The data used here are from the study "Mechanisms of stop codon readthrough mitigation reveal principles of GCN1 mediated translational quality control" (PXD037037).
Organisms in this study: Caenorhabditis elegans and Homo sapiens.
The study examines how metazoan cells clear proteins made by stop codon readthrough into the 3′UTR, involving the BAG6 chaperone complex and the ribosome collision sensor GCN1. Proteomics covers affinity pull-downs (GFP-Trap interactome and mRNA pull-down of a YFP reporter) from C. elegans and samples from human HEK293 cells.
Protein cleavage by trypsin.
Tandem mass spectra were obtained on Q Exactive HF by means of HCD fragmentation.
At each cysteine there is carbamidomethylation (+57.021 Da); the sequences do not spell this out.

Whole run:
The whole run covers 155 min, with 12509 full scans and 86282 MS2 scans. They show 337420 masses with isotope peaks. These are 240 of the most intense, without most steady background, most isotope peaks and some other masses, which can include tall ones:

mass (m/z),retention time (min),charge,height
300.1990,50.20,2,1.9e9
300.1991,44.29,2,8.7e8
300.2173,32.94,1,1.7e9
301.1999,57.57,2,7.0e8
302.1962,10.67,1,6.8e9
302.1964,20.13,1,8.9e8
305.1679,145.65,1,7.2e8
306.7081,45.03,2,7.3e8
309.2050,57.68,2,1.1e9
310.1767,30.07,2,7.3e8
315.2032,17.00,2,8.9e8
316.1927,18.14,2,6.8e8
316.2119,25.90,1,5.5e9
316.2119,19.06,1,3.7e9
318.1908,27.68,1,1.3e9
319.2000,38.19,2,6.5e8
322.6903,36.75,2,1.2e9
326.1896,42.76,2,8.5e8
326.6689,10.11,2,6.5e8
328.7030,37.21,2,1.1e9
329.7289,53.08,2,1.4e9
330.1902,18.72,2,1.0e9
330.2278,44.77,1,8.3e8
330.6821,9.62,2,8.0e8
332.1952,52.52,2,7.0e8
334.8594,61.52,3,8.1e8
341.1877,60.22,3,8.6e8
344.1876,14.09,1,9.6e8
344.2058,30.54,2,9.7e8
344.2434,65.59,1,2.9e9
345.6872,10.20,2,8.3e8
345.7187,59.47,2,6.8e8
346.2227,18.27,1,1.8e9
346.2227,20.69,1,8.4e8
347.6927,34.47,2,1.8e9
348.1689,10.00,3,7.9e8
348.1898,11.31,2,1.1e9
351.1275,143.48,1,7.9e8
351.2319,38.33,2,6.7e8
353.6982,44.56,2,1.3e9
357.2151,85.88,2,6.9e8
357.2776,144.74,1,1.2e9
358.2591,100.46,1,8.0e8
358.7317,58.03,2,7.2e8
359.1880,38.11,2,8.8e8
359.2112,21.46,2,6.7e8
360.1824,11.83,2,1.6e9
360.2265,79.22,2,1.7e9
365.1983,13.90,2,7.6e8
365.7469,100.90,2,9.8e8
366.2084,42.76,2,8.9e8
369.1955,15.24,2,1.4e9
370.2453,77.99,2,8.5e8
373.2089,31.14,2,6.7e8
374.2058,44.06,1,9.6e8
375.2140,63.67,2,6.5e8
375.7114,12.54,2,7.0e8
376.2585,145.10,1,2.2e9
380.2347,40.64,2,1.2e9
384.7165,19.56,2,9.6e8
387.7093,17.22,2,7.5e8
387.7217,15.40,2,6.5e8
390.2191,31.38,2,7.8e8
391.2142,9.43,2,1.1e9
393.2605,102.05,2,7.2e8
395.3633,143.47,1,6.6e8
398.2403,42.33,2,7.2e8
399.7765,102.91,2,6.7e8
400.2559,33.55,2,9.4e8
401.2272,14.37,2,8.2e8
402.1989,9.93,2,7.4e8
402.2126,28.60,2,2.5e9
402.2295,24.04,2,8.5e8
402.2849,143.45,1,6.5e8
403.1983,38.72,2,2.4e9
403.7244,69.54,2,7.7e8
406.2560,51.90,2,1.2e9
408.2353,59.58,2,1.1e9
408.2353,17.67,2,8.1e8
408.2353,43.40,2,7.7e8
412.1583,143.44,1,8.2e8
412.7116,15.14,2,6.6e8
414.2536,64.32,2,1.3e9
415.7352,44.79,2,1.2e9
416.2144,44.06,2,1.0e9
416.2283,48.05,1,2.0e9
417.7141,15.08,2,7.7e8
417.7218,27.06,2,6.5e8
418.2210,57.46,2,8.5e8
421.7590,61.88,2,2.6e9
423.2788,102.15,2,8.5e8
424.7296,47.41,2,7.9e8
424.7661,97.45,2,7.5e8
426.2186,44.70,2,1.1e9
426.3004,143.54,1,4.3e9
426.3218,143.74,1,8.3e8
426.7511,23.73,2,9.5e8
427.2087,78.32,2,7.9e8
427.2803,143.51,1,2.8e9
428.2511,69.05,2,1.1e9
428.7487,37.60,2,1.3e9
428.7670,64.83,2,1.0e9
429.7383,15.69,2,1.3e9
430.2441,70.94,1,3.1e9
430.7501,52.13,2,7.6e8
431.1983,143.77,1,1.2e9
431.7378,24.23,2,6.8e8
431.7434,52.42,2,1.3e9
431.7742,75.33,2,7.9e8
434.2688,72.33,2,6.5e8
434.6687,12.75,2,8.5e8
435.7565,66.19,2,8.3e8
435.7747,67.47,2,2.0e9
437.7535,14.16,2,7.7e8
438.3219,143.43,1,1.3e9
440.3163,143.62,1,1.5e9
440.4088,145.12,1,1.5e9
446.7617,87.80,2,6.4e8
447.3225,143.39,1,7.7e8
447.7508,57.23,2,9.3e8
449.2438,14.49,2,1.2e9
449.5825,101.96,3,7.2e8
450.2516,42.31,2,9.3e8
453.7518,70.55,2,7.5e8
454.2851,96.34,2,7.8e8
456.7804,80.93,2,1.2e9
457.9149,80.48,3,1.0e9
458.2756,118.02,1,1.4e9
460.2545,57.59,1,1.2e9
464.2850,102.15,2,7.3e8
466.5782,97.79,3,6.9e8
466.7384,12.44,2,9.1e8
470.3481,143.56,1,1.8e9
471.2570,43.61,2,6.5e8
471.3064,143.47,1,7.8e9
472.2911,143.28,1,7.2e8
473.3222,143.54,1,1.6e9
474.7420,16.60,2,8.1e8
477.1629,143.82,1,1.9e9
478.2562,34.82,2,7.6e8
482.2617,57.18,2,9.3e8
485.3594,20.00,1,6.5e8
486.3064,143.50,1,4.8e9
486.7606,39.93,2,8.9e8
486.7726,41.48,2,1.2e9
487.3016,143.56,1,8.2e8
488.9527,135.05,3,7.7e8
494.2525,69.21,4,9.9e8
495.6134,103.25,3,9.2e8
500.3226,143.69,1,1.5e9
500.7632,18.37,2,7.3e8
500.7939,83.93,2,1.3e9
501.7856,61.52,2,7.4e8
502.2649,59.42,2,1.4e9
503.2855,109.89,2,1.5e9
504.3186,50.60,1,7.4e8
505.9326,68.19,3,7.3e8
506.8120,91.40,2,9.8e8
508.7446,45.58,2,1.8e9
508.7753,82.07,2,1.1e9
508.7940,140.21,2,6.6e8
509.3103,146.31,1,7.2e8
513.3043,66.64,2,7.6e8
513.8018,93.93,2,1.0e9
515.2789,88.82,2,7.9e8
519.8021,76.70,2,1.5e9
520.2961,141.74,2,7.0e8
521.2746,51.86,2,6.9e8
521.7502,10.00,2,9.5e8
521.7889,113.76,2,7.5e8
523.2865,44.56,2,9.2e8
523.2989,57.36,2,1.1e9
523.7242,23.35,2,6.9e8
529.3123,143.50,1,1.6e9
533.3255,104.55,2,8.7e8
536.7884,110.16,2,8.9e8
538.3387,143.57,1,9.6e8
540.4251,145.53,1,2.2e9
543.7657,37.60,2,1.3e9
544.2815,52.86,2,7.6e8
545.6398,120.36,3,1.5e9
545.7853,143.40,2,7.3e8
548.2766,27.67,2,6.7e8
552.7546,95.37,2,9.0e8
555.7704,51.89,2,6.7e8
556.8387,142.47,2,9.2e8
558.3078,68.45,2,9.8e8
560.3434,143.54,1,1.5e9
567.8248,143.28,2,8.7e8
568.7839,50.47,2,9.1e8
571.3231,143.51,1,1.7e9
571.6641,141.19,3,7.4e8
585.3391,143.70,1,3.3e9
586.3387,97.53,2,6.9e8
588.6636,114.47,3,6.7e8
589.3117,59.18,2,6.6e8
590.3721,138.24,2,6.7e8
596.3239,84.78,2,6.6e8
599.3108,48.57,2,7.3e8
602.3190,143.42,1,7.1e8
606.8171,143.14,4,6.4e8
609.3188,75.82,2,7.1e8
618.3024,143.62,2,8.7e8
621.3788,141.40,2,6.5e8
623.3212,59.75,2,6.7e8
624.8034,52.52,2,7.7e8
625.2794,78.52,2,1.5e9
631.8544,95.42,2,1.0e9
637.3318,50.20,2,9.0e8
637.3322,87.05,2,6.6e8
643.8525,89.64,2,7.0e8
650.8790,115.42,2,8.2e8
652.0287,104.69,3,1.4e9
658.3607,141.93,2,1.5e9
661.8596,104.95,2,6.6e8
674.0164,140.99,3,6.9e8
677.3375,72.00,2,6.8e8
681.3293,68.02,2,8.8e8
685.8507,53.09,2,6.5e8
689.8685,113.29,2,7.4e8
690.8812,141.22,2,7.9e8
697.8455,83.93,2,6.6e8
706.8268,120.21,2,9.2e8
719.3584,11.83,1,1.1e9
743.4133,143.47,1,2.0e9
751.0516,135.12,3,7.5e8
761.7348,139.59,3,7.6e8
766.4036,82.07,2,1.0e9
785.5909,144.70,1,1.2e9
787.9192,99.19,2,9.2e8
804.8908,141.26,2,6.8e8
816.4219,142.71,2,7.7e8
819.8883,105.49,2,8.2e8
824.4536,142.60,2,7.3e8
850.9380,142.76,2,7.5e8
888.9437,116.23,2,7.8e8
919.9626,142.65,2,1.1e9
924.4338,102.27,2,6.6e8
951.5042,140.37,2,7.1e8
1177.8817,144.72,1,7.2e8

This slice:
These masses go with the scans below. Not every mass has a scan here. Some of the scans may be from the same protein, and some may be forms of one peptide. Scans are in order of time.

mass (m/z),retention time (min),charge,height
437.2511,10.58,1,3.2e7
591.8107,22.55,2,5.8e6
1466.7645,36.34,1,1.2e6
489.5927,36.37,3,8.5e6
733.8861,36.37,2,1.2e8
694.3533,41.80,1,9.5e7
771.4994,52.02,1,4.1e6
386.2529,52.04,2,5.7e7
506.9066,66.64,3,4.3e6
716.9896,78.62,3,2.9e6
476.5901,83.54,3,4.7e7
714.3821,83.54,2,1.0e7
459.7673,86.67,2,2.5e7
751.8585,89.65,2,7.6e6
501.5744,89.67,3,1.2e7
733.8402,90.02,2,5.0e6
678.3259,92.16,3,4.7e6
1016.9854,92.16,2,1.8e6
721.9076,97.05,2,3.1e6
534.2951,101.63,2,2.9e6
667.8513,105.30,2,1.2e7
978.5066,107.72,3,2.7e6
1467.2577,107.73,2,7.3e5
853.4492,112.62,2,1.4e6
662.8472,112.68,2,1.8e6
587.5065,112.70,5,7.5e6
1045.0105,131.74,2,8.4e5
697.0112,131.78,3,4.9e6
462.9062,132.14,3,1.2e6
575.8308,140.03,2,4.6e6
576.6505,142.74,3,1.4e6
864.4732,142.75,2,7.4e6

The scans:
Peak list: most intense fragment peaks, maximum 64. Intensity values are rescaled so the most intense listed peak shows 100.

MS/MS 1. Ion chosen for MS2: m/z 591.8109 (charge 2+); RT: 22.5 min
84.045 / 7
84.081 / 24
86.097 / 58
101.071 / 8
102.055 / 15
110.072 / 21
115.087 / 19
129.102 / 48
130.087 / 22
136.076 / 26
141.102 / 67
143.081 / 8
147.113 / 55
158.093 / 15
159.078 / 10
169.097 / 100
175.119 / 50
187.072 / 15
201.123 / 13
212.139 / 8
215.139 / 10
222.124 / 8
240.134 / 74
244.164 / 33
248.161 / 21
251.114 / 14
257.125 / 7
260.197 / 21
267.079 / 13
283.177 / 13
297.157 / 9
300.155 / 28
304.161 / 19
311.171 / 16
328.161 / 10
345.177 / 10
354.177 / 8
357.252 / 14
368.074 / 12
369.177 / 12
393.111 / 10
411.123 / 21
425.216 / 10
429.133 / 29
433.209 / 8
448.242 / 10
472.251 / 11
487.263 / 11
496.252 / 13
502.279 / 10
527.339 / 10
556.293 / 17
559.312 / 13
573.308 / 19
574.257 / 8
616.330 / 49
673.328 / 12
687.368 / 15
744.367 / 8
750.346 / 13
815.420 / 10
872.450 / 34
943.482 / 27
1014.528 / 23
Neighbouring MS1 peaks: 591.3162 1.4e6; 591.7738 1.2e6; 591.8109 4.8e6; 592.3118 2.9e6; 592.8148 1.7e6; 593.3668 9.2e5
Candidates, best first:
1) APAAGGAAPAAETK - 0.99
Source protein: Large ribosomal subunit protein P1 (rplp-1, P91913)
Ions assigned: imm. E-H2O (84.045), imm. K-NH3 (84.081), imm. E (102.055), int. AA-CO (115.087), y1-H2O (129.102), y1-NH3 (130.087), a2 (141.102), int. AA (143.081), y1 (147.113), b2 (169.097), a3 (212.139), b3-H2O (222.124), b3 (240.134), y2 (248.161), int. AAGG (257.125), a4 (283.177), int. PAAG (297.157), b4 (311.171), int. PAAGG (354.177), int. PAAE (369.177), b6 (425.216), y4 (448.242), y11(2+) (472.251), b7 (496.252), y13(2+) (556.293), y6 (616.330), y7 (687.368), y9 (815.420), y10 (872.450), y11 (943.482), y12 (1014.528)

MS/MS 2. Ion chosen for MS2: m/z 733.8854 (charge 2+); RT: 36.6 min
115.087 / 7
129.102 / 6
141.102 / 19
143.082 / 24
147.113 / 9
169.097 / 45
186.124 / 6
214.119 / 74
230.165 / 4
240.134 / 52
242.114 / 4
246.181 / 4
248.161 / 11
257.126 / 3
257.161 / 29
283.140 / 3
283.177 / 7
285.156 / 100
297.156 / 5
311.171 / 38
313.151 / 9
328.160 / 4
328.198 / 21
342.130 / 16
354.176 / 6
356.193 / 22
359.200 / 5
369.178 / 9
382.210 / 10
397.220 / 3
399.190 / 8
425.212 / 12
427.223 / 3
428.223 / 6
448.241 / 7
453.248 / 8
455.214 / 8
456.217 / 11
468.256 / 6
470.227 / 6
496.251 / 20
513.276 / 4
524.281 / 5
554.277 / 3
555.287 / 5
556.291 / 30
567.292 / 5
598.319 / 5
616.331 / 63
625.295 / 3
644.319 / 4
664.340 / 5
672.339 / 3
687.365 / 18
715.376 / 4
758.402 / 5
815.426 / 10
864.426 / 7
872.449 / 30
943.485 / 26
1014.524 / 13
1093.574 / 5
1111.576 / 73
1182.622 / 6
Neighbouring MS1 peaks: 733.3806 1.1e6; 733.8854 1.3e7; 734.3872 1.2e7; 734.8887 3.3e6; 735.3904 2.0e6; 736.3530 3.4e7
Against scan 1, the neutral mass is about 284.15 Da heavier. Shared peaks include that scan's y4, y6, y7, y9, y10, y11, y12 and y13(2+). Shifted by that mass: that scan's b2 to 453.248 (b6 here), b3 to 524.281 (b7 here).
Candidates, best first:
1) AAAAAPAAGGAAPAAETK - 0.99
Source protein: Large ribosomal subunit protein P1 (rplp-1, P91913)
Ions assigned: a2 (115.087), y1-H2O (129.102), int. AP-CO (141.102), b2 (143.082), y1 (147.113), int. AP (169.097), a3 (186.124), b3 (214.119), int. AAP (240.134), y2 (248.161), int. AAGG (257.126), a4 (257.161), b4 (285.156), int. PAAG (297.156), int. AAAP (311.171), a5 (328.198), int. PAAGG (354.176), b5 (356.193), int. PAAE (369.178), int. PAAGGA (425.212), y4 (448.241), b6 (453.248), int. PAAET (470.227), b7 (524.281), y13(2+) (556.291), y6-H2O (598.319), y6 (616.331), y7 (687.365), y8 (758.402), y9 (815.426), y10 (872.449), y11 (943.485), y12 (1014.524), y13-H2O (1093.574), y13 (1111.576), y14 (1182.622)

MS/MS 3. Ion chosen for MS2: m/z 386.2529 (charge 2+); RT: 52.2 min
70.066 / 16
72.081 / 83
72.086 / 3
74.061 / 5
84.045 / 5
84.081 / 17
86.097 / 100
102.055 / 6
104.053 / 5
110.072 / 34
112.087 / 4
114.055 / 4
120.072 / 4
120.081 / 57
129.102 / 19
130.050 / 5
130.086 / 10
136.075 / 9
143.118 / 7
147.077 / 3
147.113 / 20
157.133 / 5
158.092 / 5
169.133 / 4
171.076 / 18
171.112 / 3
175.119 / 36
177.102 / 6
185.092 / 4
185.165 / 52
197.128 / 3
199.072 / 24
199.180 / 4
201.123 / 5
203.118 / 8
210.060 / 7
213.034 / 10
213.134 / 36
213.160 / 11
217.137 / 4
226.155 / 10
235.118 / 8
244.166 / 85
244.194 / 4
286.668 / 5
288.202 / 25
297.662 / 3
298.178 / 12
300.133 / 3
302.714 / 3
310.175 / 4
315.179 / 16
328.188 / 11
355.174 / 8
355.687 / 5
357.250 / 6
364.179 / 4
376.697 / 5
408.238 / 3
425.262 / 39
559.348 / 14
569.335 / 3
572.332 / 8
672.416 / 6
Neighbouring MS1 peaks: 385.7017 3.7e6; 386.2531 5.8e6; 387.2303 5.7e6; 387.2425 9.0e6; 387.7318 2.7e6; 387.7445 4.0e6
Candidates, best first:
1) VLTTIPK - 0.98
Source protein: Probable coatomer subunit beta' (copb-2, Q20168)
Ions assigned: imm. P (70.066), imm. V (72.081), imm. T (74.061), imm. K-NH3 (84.081), imm. L/I (86.097), y1-H2O (129.102), y1-NH3 (130.086), y1 (147.113), a2 (185.165), b2 (213.160), y2-H2O (226.155), y2 (244.166), y3 (357.250), y5 (559.348)

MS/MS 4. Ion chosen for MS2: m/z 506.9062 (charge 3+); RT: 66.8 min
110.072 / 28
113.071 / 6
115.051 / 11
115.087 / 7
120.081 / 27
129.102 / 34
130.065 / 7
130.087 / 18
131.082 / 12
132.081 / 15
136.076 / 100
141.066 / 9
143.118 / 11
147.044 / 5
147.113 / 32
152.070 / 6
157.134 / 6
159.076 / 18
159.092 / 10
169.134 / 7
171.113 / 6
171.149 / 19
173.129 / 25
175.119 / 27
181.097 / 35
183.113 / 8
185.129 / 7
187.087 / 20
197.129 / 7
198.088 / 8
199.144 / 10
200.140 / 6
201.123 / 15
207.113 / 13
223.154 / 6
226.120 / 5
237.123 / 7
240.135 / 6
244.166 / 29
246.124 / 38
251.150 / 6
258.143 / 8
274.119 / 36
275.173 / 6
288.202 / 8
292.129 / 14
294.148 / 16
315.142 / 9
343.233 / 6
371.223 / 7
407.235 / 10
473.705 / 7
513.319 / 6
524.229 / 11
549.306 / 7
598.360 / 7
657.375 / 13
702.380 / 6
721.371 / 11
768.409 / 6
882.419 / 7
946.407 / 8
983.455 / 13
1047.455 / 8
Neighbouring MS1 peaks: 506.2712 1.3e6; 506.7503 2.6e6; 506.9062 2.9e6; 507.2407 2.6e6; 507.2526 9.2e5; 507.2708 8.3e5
Candidates, best first:
1) SWVVTGSDDM[Oxidation]HIR - 0.90
Source protein: Probable coatomer subunit beta' (copb-2, Q20168)
Ions assigned: imm. H (110.072), imm. W (159.092), y1 (175.119), a2 (246.124), b2 (274.119), y2 (288.202), y8(2+) (473.705), y9(2+) (524.229), y8 (946.407), y9-CH4SO (983.455), y9 (1047.455)

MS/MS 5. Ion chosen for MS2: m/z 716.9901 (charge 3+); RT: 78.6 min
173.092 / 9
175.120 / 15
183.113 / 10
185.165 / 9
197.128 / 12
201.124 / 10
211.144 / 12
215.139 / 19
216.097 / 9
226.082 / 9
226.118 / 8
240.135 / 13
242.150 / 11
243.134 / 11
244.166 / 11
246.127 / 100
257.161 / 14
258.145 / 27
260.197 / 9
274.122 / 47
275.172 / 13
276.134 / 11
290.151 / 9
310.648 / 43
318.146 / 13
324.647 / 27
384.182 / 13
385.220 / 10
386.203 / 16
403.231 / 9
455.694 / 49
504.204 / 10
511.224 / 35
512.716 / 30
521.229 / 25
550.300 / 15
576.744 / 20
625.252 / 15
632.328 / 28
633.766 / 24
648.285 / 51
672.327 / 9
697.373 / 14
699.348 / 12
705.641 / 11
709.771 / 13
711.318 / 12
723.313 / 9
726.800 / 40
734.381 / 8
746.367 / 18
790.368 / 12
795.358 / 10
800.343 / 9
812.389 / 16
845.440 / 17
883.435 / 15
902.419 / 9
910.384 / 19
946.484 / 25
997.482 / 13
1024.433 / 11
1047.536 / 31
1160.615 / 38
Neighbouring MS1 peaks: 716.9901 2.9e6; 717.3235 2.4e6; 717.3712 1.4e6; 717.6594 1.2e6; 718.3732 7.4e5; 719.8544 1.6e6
Candidates, best first:
1) [Gln->pyro-Glu]-QRQDHFDNQNADFFQQK - 0.99
Source protein: Peptidase S28 (pcp-3, O02252)
Ions assigned: y2-H2O (257.161), y2-NH3 (258.145), y2 (275.172), int. FQ (276.134), b5(2+) (324.647), y3-H2O (385.220), y3-NH3 (386.203), y3 (403.231), b7(2+) (455.694), b8-NH3(2+) (504.204), b4 (511.224), b8(2+) (512.716), y4 (550.300), b9(2+) (576.744), b10-NH3(2+) (625.252), b10(2+) (633.766), b5 (648.285), y5 (697.373), precursor-NH3(3+) (711.318), b12(2+) (726.800), b6 (795.358), b13(2+) (800.343), y6 (812.389), y7 (883.435), b7 (910.384), y8 (997.482), b8 (1024.433)

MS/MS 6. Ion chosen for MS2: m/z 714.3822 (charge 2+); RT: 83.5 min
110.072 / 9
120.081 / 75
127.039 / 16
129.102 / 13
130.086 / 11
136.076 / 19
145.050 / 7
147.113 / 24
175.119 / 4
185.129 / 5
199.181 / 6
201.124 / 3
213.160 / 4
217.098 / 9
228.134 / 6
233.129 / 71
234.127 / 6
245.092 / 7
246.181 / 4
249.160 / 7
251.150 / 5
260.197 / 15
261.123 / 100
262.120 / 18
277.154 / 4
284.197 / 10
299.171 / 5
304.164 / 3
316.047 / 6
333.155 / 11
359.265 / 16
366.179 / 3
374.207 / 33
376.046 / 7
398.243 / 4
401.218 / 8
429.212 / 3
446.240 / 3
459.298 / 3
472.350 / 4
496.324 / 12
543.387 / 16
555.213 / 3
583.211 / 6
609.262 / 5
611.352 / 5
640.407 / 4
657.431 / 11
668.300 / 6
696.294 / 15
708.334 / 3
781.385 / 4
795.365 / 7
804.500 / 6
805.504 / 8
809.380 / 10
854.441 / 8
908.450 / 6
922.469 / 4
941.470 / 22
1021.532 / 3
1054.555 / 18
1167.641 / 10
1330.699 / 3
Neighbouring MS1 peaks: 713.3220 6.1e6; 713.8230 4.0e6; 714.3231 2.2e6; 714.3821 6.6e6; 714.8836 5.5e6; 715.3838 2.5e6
Candidates, best first:
1) PYIISGADDHLVK - 0.99
Source protein: Probable coatomer subunit beta' (copb-2, Q20168)
Ions assigned: imm. H (110.072), y1-H2O (129.102), y1-NH3 (130.086), imm. Y (136.076), y1 (147.113), int. IS (201.124), int. LV (213.160), a2 (233.129), y2 (246.181), int. YI-CO (249.160), int. HL (251.150), b2 (261.123), int. YI (277.154), y3 (359.265), int. DHL (366.179), b3 (374.207), y4 (496.324), y5 (611.352), y8 (854.441), y9 (941.470), y10 (1054.555), y11 (1167.641), y12 (1330.699)

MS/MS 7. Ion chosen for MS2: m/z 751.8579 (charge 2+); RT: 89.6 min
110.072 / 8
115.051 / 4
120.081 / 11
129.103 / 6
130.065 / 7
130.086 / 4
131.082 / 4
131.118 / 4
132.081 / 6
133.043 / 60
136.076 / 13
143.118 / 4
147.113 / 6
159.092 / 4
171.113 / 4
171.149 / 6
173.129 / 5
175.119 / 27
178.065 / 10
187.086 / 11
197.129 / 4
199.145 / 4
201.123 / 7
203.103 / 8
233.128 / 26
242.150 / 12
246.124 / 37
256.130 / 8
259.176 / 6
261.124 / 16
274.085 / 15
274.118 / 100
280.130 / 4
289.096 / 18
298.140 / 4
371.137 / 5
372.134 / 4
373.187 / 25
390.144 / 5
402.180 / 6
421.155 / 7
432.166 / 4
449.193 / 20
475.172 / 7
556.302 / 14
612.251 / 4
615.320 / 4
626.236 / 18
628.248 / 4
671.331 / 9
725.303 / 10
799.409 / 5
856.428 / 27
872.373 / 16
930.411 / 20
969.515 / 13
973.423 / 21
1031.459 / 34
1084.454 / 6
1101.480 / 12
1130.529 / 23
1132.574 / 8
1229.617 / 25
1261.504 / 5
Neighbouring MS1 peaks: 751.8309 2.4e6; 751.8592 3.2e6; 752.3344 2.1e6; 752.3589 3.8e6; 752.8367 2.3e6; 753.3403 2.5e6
Compared with scan 4, this peptide measures about 16.00 Da lighter. The peaks in common include that scan's b2 and y1. Shifted by that mass: scan 4's y8 to 930.411, y9 to 1031.459.
Candidates, best first:
1) SWVVTGSDDMHIR - 0.99
Source protein: Probable coatomer subunit beta' (copb-2, Q20168)
Ions assigned: imm. H (110.072), imm. W (159.092), y1 (175.119), a2 (246.124), b2 (274.118), b3 (373.187), y4 (556.302), y5 (671.331), y8 (930.411), y9 (1031.459), y10 (1130.529)

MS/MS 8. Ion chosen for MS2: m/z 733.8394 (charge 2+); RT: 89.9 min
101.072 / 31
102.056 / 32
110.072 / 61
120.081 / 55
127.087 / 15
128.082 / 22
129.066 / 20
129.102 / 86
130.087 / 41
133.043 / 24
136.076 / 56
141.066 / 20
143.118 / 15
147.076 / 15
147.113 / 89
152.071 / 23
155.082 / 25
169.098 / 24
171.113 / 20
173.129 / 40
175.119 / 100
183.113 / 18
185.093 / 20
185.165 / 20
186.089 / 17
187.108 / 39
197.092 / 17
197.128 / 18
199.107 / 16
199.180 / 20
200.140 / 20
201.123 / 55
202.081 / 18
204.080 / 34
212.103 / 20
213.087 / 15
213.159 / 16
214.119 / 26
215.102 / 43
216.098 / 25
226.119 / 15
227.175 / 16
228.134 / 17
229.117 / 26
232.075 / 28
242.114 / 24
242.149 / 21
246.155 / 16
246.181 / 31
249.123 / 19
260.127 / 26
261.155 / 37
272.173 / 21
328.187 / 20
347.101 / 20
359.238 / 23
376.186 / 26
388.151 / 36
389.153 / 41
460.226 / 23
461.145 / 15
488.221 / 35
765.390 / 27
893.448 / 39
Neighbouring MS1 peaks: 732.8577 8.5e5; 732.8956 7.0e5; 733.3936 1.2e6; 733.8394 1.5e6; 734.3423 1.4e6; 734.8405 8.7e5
Candidates, best first:
1) CADNIQSGFDAIR - 0.99
Source protein: Peptidase S28 (pcp-3, O02252)
Ions assigned: imm. Q (101.072), imm. F (120.081), a1 (133.043), y1 (175.119), a2 (204.080), b2 (232.075), b3 (347.101), y3 (359.238), b4 (461.145), y7 (765.390), y8 (893.448)

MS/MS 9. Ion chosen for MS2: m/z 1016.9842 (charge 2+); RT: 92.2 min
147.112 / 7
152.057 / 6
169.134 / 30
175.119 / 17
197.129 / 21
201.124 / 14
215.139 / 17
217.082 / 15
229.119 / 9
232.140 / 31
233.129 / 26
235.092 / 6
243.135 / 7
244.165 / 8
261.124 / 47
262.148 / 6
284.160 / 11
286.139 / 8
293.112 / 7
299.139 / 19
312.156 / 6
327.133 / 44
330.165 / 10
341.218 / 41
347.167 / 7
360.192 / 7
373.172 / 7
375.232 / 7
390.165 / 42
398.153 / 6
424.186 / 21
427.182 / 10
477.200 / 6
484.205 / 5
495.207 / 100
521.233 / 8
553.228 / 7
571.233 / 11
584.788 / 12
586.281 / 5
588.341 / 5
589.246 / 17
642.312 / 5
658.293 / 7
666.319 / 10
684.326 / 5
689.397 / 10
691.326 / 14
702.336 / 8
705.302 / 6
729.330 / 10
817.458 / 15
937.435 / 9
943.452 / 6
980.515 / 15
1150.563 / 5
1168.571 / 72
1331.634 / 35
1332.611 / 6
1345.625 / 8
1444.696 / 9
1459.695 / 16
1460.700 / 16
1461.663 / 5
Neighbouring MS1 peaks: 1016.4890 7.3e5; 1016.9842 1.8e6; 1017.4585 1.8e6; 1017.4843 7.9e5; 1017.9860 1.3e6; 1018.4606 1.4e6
Candidates, best first:
1) DLGSSEIYPQTLAHSSN[Deamidated]GR - 0.98
Source protein: Probable coatomer subunit beta' (copb-2, Q20168)
Ions assigned: y1 (175.119), a2 (201.124), b2 (229.119), y2 (232.140), b3 (286.139), int. SEI-H2O (312.156), int. SEI (330.165), y3 (347.167), b4 (373.172), y5 (521.233), b6-H2O (571.233), y11(2+) (584.788), b6 (589.246), y6 (658.293), y12(2+) (666.319), b7-H2O (684.326), b7 (702.336), y7 (729.330), y9 (943.452), y11-H2O (1150.563), y11 (1168.571), y12 (1331.634), y13 (1444.696)

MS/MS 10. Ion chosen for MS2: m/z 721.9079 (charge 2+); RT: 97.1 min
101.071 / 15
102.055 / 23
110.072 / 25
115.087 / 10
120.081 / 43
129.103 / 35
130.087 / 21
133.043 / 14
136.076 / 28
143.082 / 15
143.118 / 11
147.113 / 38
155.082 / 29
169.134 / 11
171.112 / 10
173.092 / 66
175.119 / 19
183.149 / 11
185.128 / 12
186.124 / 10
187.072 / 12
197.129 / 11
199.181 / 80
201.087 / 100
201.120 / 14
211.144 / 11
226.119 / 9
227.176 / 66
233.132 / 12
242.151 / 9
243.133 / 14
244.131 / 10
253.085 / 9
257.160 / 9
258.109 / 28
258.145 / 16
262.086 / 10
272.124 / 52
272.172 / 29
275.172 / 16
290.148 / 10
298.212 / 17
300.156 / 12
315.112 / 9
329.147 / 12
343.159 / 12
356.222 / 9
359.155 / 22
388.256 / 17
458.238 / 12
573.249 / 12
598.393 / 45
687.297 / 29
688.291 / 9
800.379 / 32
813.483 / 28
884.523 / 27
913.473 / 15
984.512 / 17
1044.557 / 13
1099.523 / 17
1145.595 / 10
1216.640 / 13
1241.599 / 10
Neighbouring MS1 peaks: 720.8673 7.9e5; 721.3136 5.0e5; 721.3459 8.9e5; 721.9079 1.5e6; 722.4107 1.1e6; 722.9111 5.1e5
Candidates, best first:
1) LLATCAGSAPLLQK - 0.99
Source protein: Probable coatomer subunit beta' (copb-2, Q20168)
Ions assigned: imm. Q (101.071), y1-H2O (129.103), y1-NH3 (130.087), imm. C(cam) (133.043), y1 (147.113), a2 (199.181), b2 (227.176), y2-H2O (257.160), y2-NH3 (258.145), y2 (275.172), b3 (298.212), y3 (388.256), y5 (598.393), y8 (813.483), y9 (884.523), y10 (1044.557), y11 (1145.595), y12 (1216.640)

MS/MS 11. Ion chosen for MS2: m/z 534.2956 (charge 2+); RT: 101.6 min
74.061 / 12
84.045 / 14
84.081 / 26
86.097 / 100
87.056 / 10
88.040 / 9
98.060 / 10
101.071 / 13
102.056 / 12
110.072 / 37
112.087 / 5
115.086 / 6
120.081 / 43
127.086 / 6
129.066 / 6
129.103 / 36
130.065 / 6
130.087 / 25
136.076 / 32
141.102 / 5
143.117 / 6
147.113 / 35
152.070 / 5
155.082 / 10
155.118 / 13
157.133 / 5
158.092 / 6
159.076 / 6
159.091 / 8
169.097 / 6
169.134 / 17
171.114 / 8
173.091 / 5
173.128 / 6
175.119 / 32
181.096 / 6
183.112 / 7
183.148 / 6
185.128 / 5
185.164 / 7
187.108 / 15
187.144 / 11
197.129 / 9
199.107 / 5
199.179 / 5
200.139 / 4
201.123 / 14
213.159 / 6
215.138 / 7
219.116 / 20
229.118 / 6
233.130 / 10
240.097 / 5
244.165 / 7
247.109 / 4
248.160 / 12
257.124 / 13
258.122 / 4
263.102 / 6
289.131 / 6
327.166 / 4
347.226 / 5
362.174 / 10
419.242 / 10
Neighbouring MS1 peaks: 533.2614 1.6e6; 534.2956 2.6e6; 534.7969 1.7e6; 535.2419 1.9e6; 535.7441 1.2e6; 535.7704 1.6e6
Candidates, best first:
1) M[Oxidation]VDFVIVTK - 0.95
Source protein: Phosphatidate cytidylyltransferase, mitochondrial (Y71F9B.2, Q9N4G7)
Ions assigned: imm. T (74.061), imm. K-NH3 (84.081), imm. L/I (86.097), imm. D (88.040), imm. F (120.081), y1-H2O (129.103), y1-NH3 (130.087), y1 (147.113), b2-CH4SO (183.112), a2 (219.116), b2 (247.109), y2 (248.160), y3 (347.226), int. VDF (362.174)

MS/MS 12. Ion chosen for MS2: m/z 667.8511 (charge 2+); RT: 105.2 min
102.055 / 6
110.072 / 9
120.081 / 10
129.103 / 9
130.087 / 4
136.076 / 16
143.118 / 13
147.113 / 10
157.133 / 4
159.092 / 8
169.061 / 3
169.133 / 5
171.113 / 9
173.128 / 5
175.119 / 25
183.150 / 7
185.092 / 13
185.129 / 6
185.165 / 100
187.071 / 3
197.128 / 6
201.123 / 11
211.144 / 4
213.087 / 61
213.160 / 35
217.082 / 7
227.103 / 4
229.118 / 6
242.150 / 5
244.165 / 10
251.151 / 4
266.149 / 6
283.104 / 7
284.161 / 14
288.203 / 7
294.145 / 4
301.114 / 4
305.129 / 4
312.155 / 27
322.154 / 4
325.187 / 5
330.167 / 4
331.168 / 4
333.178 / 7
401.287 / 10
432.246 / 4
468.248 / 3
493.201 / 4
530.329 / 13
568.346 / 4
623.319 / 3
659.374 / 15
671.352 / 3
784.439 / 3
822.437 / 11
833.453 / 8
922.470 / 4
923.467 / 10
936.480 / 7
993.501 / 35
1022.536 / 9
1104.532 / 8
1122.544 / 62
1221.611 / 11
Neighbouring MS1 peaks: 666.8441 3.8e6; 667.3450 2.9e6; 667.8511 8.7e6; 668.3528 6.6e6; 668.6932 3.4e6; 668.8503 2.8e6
Candidates, best first:
1) IVEGNYEELLR - 0.99
Source protein: Phosphatidate cytidylyltransferase, mitochondrial (Y71F9B.2, Q9N4G7)
Ions assigned: imm. E (102.055), imm. Y (136.076), int. EG-H2O (169.061), y1 (175.119), a2 (185.165), int. EG (187.071), int. VE-CO (201.123), b2 (213.160), int. VE (229.118), int. EGN-H2O (283.104), y2 (288.203), int. EGN (301.114), y3 (401.287), y4 (530.329), y5 (659.374), y6 (822.437), y7 (936.480), y8 (993.501), y9-H2O (1104.532), y9 (1122.544), y10 (1221.611)

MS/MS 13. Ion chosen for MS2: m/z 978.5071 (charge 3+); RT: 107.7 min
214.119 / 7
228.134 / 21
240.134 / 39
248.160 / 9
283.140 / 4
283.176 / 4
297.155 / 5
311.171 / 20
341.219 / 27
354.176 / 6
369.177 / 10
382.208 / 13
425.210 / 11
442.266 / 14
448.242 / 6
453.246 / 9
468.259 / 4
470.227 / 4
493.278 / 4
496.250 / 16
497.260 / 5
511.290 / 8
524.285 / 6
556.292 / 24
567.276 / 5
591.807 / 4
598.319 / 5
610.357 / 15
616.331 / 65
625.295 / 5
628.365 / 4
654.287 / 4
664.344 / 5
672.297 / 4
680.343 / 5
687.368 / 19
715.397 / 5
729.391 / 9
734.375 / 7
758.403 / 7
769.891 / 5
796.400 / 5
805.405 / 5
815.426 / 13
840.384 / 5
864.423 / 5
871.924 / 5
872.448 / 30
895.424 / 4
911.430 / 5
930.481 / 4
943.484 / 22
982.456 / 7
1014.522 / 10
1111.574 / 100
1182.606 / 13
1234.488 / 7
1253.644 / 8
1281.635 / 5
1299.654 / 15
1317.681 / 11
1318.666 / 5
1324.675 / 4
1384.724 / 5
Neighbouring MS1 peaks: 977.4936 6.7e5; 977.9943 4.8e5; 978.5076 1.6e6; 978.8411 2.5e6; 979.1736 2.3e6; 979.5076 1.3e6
Compared with scan 2, this peptide measures about 1466.74 Da heavier. Recurring here: that scan's y8, y9, y10, y11, y12, y13, y13(2+) and y14.
Candidates, best first:
1) NLITSVSSGAGSGPAPAAAAAAPAAGGAAPAAETK - 0.99
Source protein: Large ribosomal subunit protein P1 (rplp-1, P91913)
Ions assigned: int. AAA (214.119), b2 (228.134), int. APA (240.134), y2 (248.160), int. PAAG (297.155), int. APAA (311.171), b3 (341.219), int. PAAGG (354.176), int. PAAE (369.177), int. PAAAA (382.208), b4 (442.266), y4 (448.242), int. PAAAAA (453.246), int. PAAET (470.227), b5-H2O (511.290), y13(2+) (556.292), y14(2+) (591.807), y6-H2O (598.319), b6-H2O (610.357), y6 (616.331), b6 (628.365), y7 (687.368), b7 (715.397), y8 (758.403), y9 (815.426), y10 (872.448), b10 (930.481), y11 (943.484), y12 (1014.522), y13 (1111.574), y14 (1182.606), y15 (1253.644), b15-H2O (1281.635), b15 (1299.654), y16 (1324.675)

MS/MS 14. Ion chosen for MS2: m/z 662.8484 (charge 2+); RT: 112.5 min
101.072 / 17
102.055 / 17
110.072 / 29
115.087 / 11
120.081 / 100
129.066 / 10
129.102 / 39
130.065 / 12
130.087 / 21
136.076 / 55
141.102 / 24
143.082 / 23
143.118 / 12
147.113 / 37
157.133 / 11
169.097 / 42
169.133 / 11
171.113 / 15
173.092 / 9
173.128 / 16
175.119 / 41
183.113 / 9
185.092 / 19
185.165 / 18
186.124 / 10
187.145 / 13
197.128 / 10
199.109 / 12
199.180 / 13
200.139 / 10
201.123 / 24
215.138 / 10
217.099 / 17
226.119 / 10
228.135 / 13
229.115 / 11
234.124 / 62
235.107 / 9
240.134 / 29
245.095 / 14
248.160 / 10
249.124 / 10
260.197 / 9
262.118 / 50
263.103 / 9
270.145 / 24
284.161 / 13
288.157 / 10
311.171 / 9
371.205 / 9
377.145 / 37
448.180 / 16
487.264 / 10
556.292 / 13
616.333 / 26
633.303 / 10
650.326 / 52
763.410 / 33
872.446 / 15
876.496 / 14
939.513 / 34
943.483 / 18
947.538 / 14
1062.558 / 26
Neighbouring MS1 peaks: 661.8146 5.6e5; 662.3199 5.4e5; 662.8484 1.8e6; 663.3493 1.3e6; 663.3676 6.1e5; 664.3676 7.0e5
Relative to scan 2, the neutral mass is about 142.07 Da lighter. Shared peaks include that scan's b2, y1, y2, y6, y10, y11 and y13(2+). Shifted by that mass: scan 2's b6 to 311.171 (b4 here).
Candidates, best first:
1) AAAPAAGGAAPAAETK - 0.90
Source protein: Large ribosomal subunit protein P1 (rplp-1, P91913)
Ions assigned: imm. E (102.055), a2 (115.087), y1-H2O (129.102), y1-NH3 (130.087), b2 (143.082), y1 (147.113), a3 (186.124), y2 (248.160), b4 (311.171), y13(2+) (556.292), y6 (616.333), y10 (872.446), y11 (943.483)

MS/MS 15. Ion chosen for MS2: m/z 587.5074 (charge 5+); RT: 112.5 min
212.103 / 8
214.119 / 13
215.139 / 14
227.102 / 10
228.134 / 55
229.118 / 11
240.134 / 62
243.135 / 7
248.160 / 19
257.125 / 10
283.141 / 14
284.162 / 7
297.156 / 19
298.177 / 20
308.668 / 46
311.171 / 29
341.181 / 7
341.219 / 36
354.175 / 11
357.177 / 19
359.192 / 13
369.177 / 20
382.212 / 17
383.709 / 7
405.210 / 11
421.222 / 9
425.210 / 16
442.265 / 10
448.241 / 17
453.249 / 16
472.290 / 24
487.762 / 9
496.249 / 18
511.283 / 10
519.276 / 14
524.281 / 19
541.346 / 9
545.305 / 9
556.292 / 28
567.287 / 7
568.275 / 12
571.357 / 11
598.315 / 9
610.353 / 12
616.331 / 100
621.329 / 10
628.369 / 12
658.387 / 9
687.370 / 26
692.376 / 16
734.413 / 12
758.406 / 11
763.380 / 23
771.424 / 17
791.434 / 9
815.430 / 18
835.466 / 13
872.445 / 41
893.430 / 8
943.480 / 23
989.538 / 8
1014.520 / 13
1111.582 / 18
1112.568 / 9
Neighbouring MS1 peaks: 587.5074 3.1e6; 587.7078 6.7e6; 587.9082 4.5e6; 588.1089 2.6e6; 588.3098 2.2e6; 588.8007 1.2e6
Same neutral mass as scan 13, at another charge, but 5 min later. Recurring here: that scan's y7, y8, y9, y10, y11, y12, y13 and y13(2+).
Candidates, best first:
1) NLITSVSSGAGSGPAPAAAAAAPAAGGAAPAAETK - 0.90
Source protein: Large ribosomal subunit protein P1 (rplp-1, P91913)
Ions assigned: int. AAA (214.119), int. IT (215.139), b2 (228.134), int. APA (240.134), y2 (248.160), int. AAGG (257.125), int. PAAG (297.156), y6(2+) (308.668), int. APAA (311.171), b3 (341.219), int. PAAGG (354.175), y3-H2O (359.192), int. PAAE (369.177), b4 (442.265), y4 (448.241), int. PAAAAA (453.249), b5-H2O (511.283), y5 (519.276), y13(2+) (556.292), y6-H2O (598.315), b6-H2O (610.353), y6 (616.331), b6 (628.369), y7 (687.370), y8 (758.406), y9 (815.430), y10 (872.445), y11 (943.480), y12 (1014.520), y13 (1111.582)

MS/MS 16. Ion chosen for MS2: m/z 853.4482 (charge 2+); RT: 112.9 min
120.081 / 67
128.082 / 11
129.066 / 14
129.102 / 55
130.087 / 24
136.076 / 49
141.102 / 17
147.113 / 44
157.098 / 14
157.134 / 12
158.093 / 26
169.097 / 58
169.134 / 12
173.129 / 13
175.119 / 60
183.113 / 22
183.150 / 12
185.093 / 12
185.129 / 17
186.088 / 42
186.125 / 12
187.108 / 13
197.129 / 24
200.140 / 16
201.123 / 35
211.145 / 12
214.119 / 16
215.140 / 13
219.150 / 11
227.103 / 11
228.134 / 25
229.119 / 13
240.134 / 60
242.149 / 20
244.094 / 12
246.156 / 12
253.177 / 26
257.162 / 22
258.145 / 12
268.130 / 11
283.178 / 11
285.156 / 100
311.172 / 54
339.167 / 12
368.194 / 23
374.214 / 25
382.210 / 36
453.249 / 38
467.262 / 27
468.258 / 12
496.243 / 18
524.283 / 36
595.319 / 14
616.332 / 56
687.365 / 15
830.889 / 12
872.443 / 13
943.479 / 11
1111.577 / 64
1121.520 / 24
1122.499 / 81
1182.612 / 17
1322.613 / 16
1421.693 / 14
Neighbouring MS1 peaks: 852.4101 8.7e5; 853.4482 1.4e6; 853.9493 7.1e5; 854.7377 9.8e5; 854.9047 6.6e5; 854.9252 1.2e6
Relative to scan 2, this peptide measures about 239.13 Da heavier. The peaks in common include that scan's y1, y6, y7, y10, y11, y13 and y14. Shifted by that mass: that scan's b2 to 382.210 (b5 here), b3 to 453.249 (b6 here), b4 to 524.283 (b7 here), b5 to 595.319 (b8 here).
Candidates, best first:
1) APAAAAAAPAAGGAAPAAETK - 0.99
Source protein: Large ribosomal subunit protein P1 (rplp-1, P91913)
Ions assigned: y1-H2O (129.102), y1-NH3 (130.087), a2 (141.102), y1 (147.113), b2 (169.097), int. AGG (186.088), int. AAA (214.119), b3 (240.134), a4 (283.178), int. AAAA (285.156), b4 (311.172), b5 (382.210), b6 (453.249), b7 (524.283), b8 (595.319), y6 (616.332), y7 (687.365), y10 (872.443), y11 (943.479), y13 (1111.577), y14 (1182.612)

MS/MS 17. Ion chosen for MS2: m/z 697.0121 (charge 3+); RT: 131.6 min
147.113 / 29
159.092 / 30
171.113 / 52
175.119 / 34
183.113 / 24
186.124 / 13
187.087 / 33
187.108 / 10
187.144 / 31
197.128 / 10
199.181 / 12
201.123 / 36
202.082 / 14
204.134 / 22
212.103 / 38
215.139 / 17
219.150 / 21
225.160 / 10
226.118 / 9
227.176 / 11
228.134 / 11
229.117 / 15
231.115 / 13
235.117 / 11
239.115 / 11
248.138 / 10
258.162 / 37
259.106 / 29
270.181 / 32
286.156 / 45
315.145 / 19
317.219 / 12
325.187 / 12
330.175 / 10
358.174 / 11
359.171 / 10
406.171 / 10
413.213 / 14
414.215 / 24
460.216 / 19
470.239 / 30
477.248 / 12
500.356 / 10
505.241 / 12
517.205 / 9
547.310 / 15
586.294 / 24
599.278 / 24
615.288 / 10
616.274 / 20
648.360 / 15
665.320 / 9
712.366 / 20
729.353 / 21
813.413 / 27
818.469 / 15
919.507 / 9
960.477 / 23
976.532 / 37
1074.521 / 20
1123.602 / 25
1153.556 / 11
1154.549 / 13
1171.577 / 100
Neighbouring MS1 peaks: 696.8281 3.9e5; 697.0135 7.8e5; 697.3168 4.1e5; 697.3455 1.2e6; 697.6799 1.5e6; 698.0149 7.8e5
Candidates, best first:
1) VWQFGSNVPNFTLEGHEK - 0.99
Source protein: Probable coatomer subunit beta' (copb-2, Q20168)
Ions assigned: y1 (147.113), imm. W (159.092), a2 (258.162), int. GSN (259.106), b2 (286.156), int. GSNV (358.174), int. PNF (359.171), int. FGSN (406.171), y3 (413.213), b3 (414.215), y4 (470.239), y10(2+) (586.294), y5 (599.278), y6 (712.366), y7 (813.413), y8 (960.477), y9 (1074.521), y10-H2O (1153.556), y10-NH3 (1154.549), y10 (1171.577)
Further peaks fit a co-eluting peptide: GIVFGTGLTTEIGK, 2+, precursor 696.89. Ions: b2 (171.113), y2 (204.134), b3 (270.181), y3 (317.219), y5 (547.310), y6 (648.360), y8 (818.469), y9 (919.507), y10 (976.532), y11 (1123.602)

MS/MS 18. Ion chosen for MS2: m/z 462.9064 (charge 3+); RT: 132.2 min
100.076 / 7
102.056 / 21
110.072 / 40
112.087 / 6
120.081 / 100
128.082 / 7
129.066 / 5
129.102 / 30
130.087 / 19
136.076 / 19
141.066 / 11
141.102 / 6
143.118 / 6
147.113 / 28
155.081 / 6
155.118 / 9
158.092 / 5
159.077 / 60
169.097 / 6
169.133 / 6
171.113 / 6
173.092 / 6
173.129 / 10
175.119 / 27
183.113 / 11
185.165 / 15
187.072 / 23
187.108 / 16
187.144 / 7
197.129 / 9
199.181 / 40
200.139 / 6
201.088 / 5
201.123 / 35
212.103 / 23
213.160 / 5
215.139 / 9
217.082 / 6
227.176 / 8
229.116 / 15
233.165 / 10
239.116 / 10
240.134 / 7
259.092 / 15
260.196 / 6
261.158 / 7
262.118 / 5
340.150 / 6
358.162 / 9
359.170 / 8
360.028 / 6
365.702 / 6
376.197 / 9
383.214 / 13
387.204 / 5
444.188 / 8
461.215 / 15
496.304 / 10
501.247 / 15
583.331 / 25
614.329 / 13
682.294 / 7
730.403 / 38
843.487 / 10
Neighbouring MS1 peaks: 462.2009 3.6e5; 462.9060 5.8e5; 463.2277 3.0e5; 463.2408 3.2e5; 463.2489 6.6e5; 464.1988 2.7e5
Candidates, best first:
1) DAEEVIFSLAHR - 0.99
Source protein: Phosphatidate cytidylyltransferase, mitochondrial (Y71F9B.2, Q9N4G7)
Ions assigned: imm. E (102.056), imm. H (110.072), imm. R-NH3 (112.087), imm. F (120.081), y1-NH3 (158.092), a2 (159.077), y1 (175.119), b2 (187.072), int. EEV-H2O (340.150), int. EEV (358.162), y6(2+) (365.702), y3 (383.214), y4 (496.304), y5 (583.331), y6 (730.403), y7 (843.487)

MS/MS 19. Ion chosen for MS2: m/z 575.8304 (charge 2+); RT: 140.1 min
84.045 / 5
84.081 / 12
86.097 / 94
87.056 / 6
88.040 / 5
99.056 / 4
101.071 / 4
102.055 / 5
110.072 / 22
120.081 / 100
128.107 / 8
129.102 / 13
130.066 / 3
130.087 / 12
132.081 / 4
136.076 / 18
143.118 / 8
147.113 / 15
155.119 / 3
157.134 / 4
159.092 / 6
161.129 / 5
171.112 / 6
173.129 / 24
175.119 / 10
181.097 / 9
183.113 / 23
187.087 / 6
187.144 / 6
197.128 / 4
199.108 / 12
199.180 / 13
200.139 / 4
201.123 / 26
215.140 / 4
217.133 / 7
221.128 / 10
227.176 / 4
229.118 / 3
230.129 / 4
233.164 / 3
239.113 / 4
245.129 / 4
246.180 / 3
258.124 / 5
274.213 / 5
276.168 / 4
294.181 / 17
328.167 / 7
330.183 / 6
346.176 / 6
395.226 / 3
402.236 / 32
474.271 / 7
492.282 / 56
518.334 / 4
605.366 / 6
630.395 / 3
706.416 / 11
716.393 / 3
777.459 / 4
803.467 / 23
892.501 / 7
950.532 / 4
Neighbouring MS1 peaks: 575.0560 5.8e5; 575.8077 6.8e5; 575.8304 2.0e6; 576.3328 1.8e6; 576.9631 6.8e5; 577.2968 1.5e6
Candidates, best first:
1) VTFPTIPTFK - 0.99
Source protein: ShKT domain-containing protein (CELE_T28H10.2, Q22857)
Ions assigned: imm. K-NH3 (84.081), imm. L/I (86.097), imm. F (120.081), y1-H2O (129.102), y1-NH3 (130.087), y1 (147.113), int. PT-CO (171.112), a2 (173.129), int. PT-H2O (181.097), b2-H2O (183.113), int. TI-CO (187.144), int. TI-H2O (197.128), int. PT (199.108), b2 (201.123), int. TI (215.140), int. FP-CO (217.133), int. FP (245.129), y2-H2O (276.168), y2 (294.181), int. TFP-H2O (328.167), b3-H2O (330.183), int. TFP (346.176), y3 (395.226), y7(2+) (402.236), y4-H2O (474.271), y4 (492.282), y5 (605.366), y6 (706.416), y7 (803.467), y8 (950.532)

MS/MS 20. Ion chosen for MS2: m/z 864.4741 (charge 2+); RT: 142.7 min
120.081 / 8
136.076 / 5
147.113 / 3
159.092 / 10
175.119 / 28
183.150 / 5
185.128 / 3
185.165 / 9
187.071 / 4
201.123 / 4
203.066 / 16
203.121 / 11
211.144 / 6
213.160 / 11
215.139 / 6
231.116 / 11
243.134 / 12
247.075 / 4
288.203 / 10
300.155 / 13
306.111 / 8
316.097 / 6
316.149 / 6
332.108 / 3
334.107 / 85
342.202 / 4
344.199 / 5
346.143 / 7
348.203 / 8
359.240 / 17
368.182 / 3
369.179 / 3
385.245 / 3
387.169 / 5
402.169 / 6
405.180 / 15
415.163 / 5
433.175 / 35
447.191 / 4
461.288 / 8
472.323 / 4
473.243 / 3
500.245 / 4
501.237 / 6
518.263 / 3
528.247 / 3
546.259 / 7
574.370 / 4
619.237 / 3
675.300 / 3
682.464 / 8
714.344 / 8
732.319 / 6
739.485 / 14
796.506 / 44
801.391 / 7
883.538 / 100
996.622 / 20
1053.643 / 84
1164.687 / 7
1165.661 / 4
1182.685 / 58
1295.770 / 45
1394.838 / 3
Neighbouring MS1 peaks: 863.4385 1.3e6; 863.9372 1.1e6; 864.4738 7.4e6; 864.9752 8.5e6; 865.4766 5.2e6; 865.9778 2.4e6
Candidates, best first:
1) SDMVLEGISGGPLLALR - 0.99
Source protein: Probable coatomer subunit beta' (copb-2, Q20168)
Ions assigned: y1 (175.119), int. PL-CO (183.150), int. LA (185.128), int. VL-CO (185.165), int. EG (187.071), int. IS (201.123), b2 (203.066), int. MV-CO (203.121), int. PL (211.144), int. VL (213.160), int. LE-CO (215.139), int. MV (231.116), int. LE (243.134), int. DM (247.075), y2 (288.203), int. LEG (300.155), a3 (306.111), b3-H2O (316.097), b3 (334.107), int. VLE (342.202), int. MVL (344.199), int. DMV (346.143), y3 (359.240), a4 (405.180), b4-H2O (415.163), b4 (433.175), y4 (472.323), int. MVLE (473.243), a5 (518.263), b5-H2O (528.247), b5 (546.259), b6 (675.300), y6 (682.464), b7 (732.319), y7 (739.485), y8 (796.506), y9 (883.538), y10 (996.622), y11 (1053.643), y12-NH3 (1165.661), y12 (1182.685), y13 (1295.770), y14 (1394.838)

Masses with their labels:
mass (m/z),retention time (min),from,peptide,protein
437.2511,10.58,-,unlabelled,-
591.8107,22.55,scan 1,APAAGGAAPAAETK,rplp-1
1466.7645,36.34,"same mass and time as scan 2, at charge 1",AAAAAPAAGGAAPAAETK,rplp-1
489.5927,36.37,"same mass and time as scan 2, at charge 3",AAAAAPAAGGAAPAAETK,rplp-1
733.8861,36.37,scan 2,AAAAAPAAGGAAPAAETK,rplp-1
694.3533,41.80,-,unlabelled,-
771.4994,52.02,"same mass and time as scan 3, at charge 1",VLTTIPK,copb-2
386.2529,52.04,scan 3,VLTTIPK,copb-2
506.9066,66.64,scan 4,SWVVTGSDDM[Oxidation]HIR,copb-2
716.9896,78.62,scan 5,[Gln->pyro-Glu]-QRQDHFDNQNADFFQQK,pcp-3
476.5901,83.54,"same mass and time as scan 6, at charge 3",PYIISGADDHLVK,copb-2
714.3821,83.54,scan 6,PYIISGADDHLVK,copb-2
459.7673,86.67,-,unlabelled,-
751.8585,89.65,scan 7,SWVVTGSDDMHIR,copb-2
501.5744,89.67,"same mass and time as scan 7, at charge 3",SWVVTGSDDMHIR,copb-2
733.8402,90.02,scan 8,CADNIQSGFDAIR,pcp-3
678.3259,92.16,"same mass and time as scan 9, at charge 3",DLGSSEIYPQTLAHSSN[Deamidated]GR,copb-2
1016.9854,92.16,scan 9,DLGSSEIYPQTLAHSSN[Deamidated]GR,copb-2
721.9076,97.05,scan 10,LLATCAGSAPLLQK,copb-2
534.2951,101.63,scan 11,M[Oxidation]VDFVIVTK,Y71F9B.2
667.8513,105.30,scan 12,IVEGNYEELLR,Y71F9B.2
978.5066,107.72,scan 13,NLITSVSSGAGSGPAPAAAAAAPAAGGAAPAAETK,rplp-1
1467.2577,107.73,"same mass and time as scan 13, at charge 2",NLITSVSSGAGSGPAPAAAAAAPAAGGAAPAAETK,rplp-1
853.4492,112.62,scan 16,APAAAAAAPAAGGAAPAAETK,rplp-1
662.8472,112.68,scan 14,AAAPAAGGAAPAAETK,rplp-1
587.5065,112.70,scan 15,NLITSVSSGAGSGPAPAAAAAAPAAGGAAPAAETK,rplp-1
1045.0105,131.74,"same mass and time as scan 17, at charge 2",VWQFGSNVPNFTLEGHEK,copb-2
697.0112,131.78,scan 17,VWQFGSNVPNFTLEGHEK,copb-2
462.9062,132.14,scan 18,DAEEVIFSLAHR,Y71F9B.2
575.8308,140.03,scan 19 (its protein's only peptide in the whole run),VTFPTIPTFK,ShKT domain-containing protein (Q22857) (rests on one peptide)
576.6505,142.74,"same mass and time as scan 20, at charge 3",SDMVLEGISGGPLLALR,copb-2
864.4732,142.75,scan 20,SDMVLEGISGGPLLALR,copb-2

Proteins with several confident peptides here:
- Scans 1, 2, 13, 14, 15 and 16: 5 peptides of Large ribosomal subunit protein P1 (rplp-1, P91913). These scans cover residues 58-92 of its 111 residues.
- Scans 3, 4, 6, 7, 9, 10, 17 and 20: 7 peptides of Probable coatomer subunit beta' (copb-2, Q20168). These scans cover residues 70-82, 169-186, 200-212, 350-368, 429-445, 608-614 and 700-713 of its 1000 residues.
- Scans 5 and 8: 2 peptides of Peptidase S28 (pcp-3, O02252). These scans cover residues 583-599 and 751-763 of its 1080 residues.
- Scans 11, 12 and 18: 3 peptides of Phosphatidate cytidylyltransferase, mitochondrial (Y71F9B.2, Q9N4G7). These scans cover residues 38-46, 193-203 and 260-271 of its 321 residues.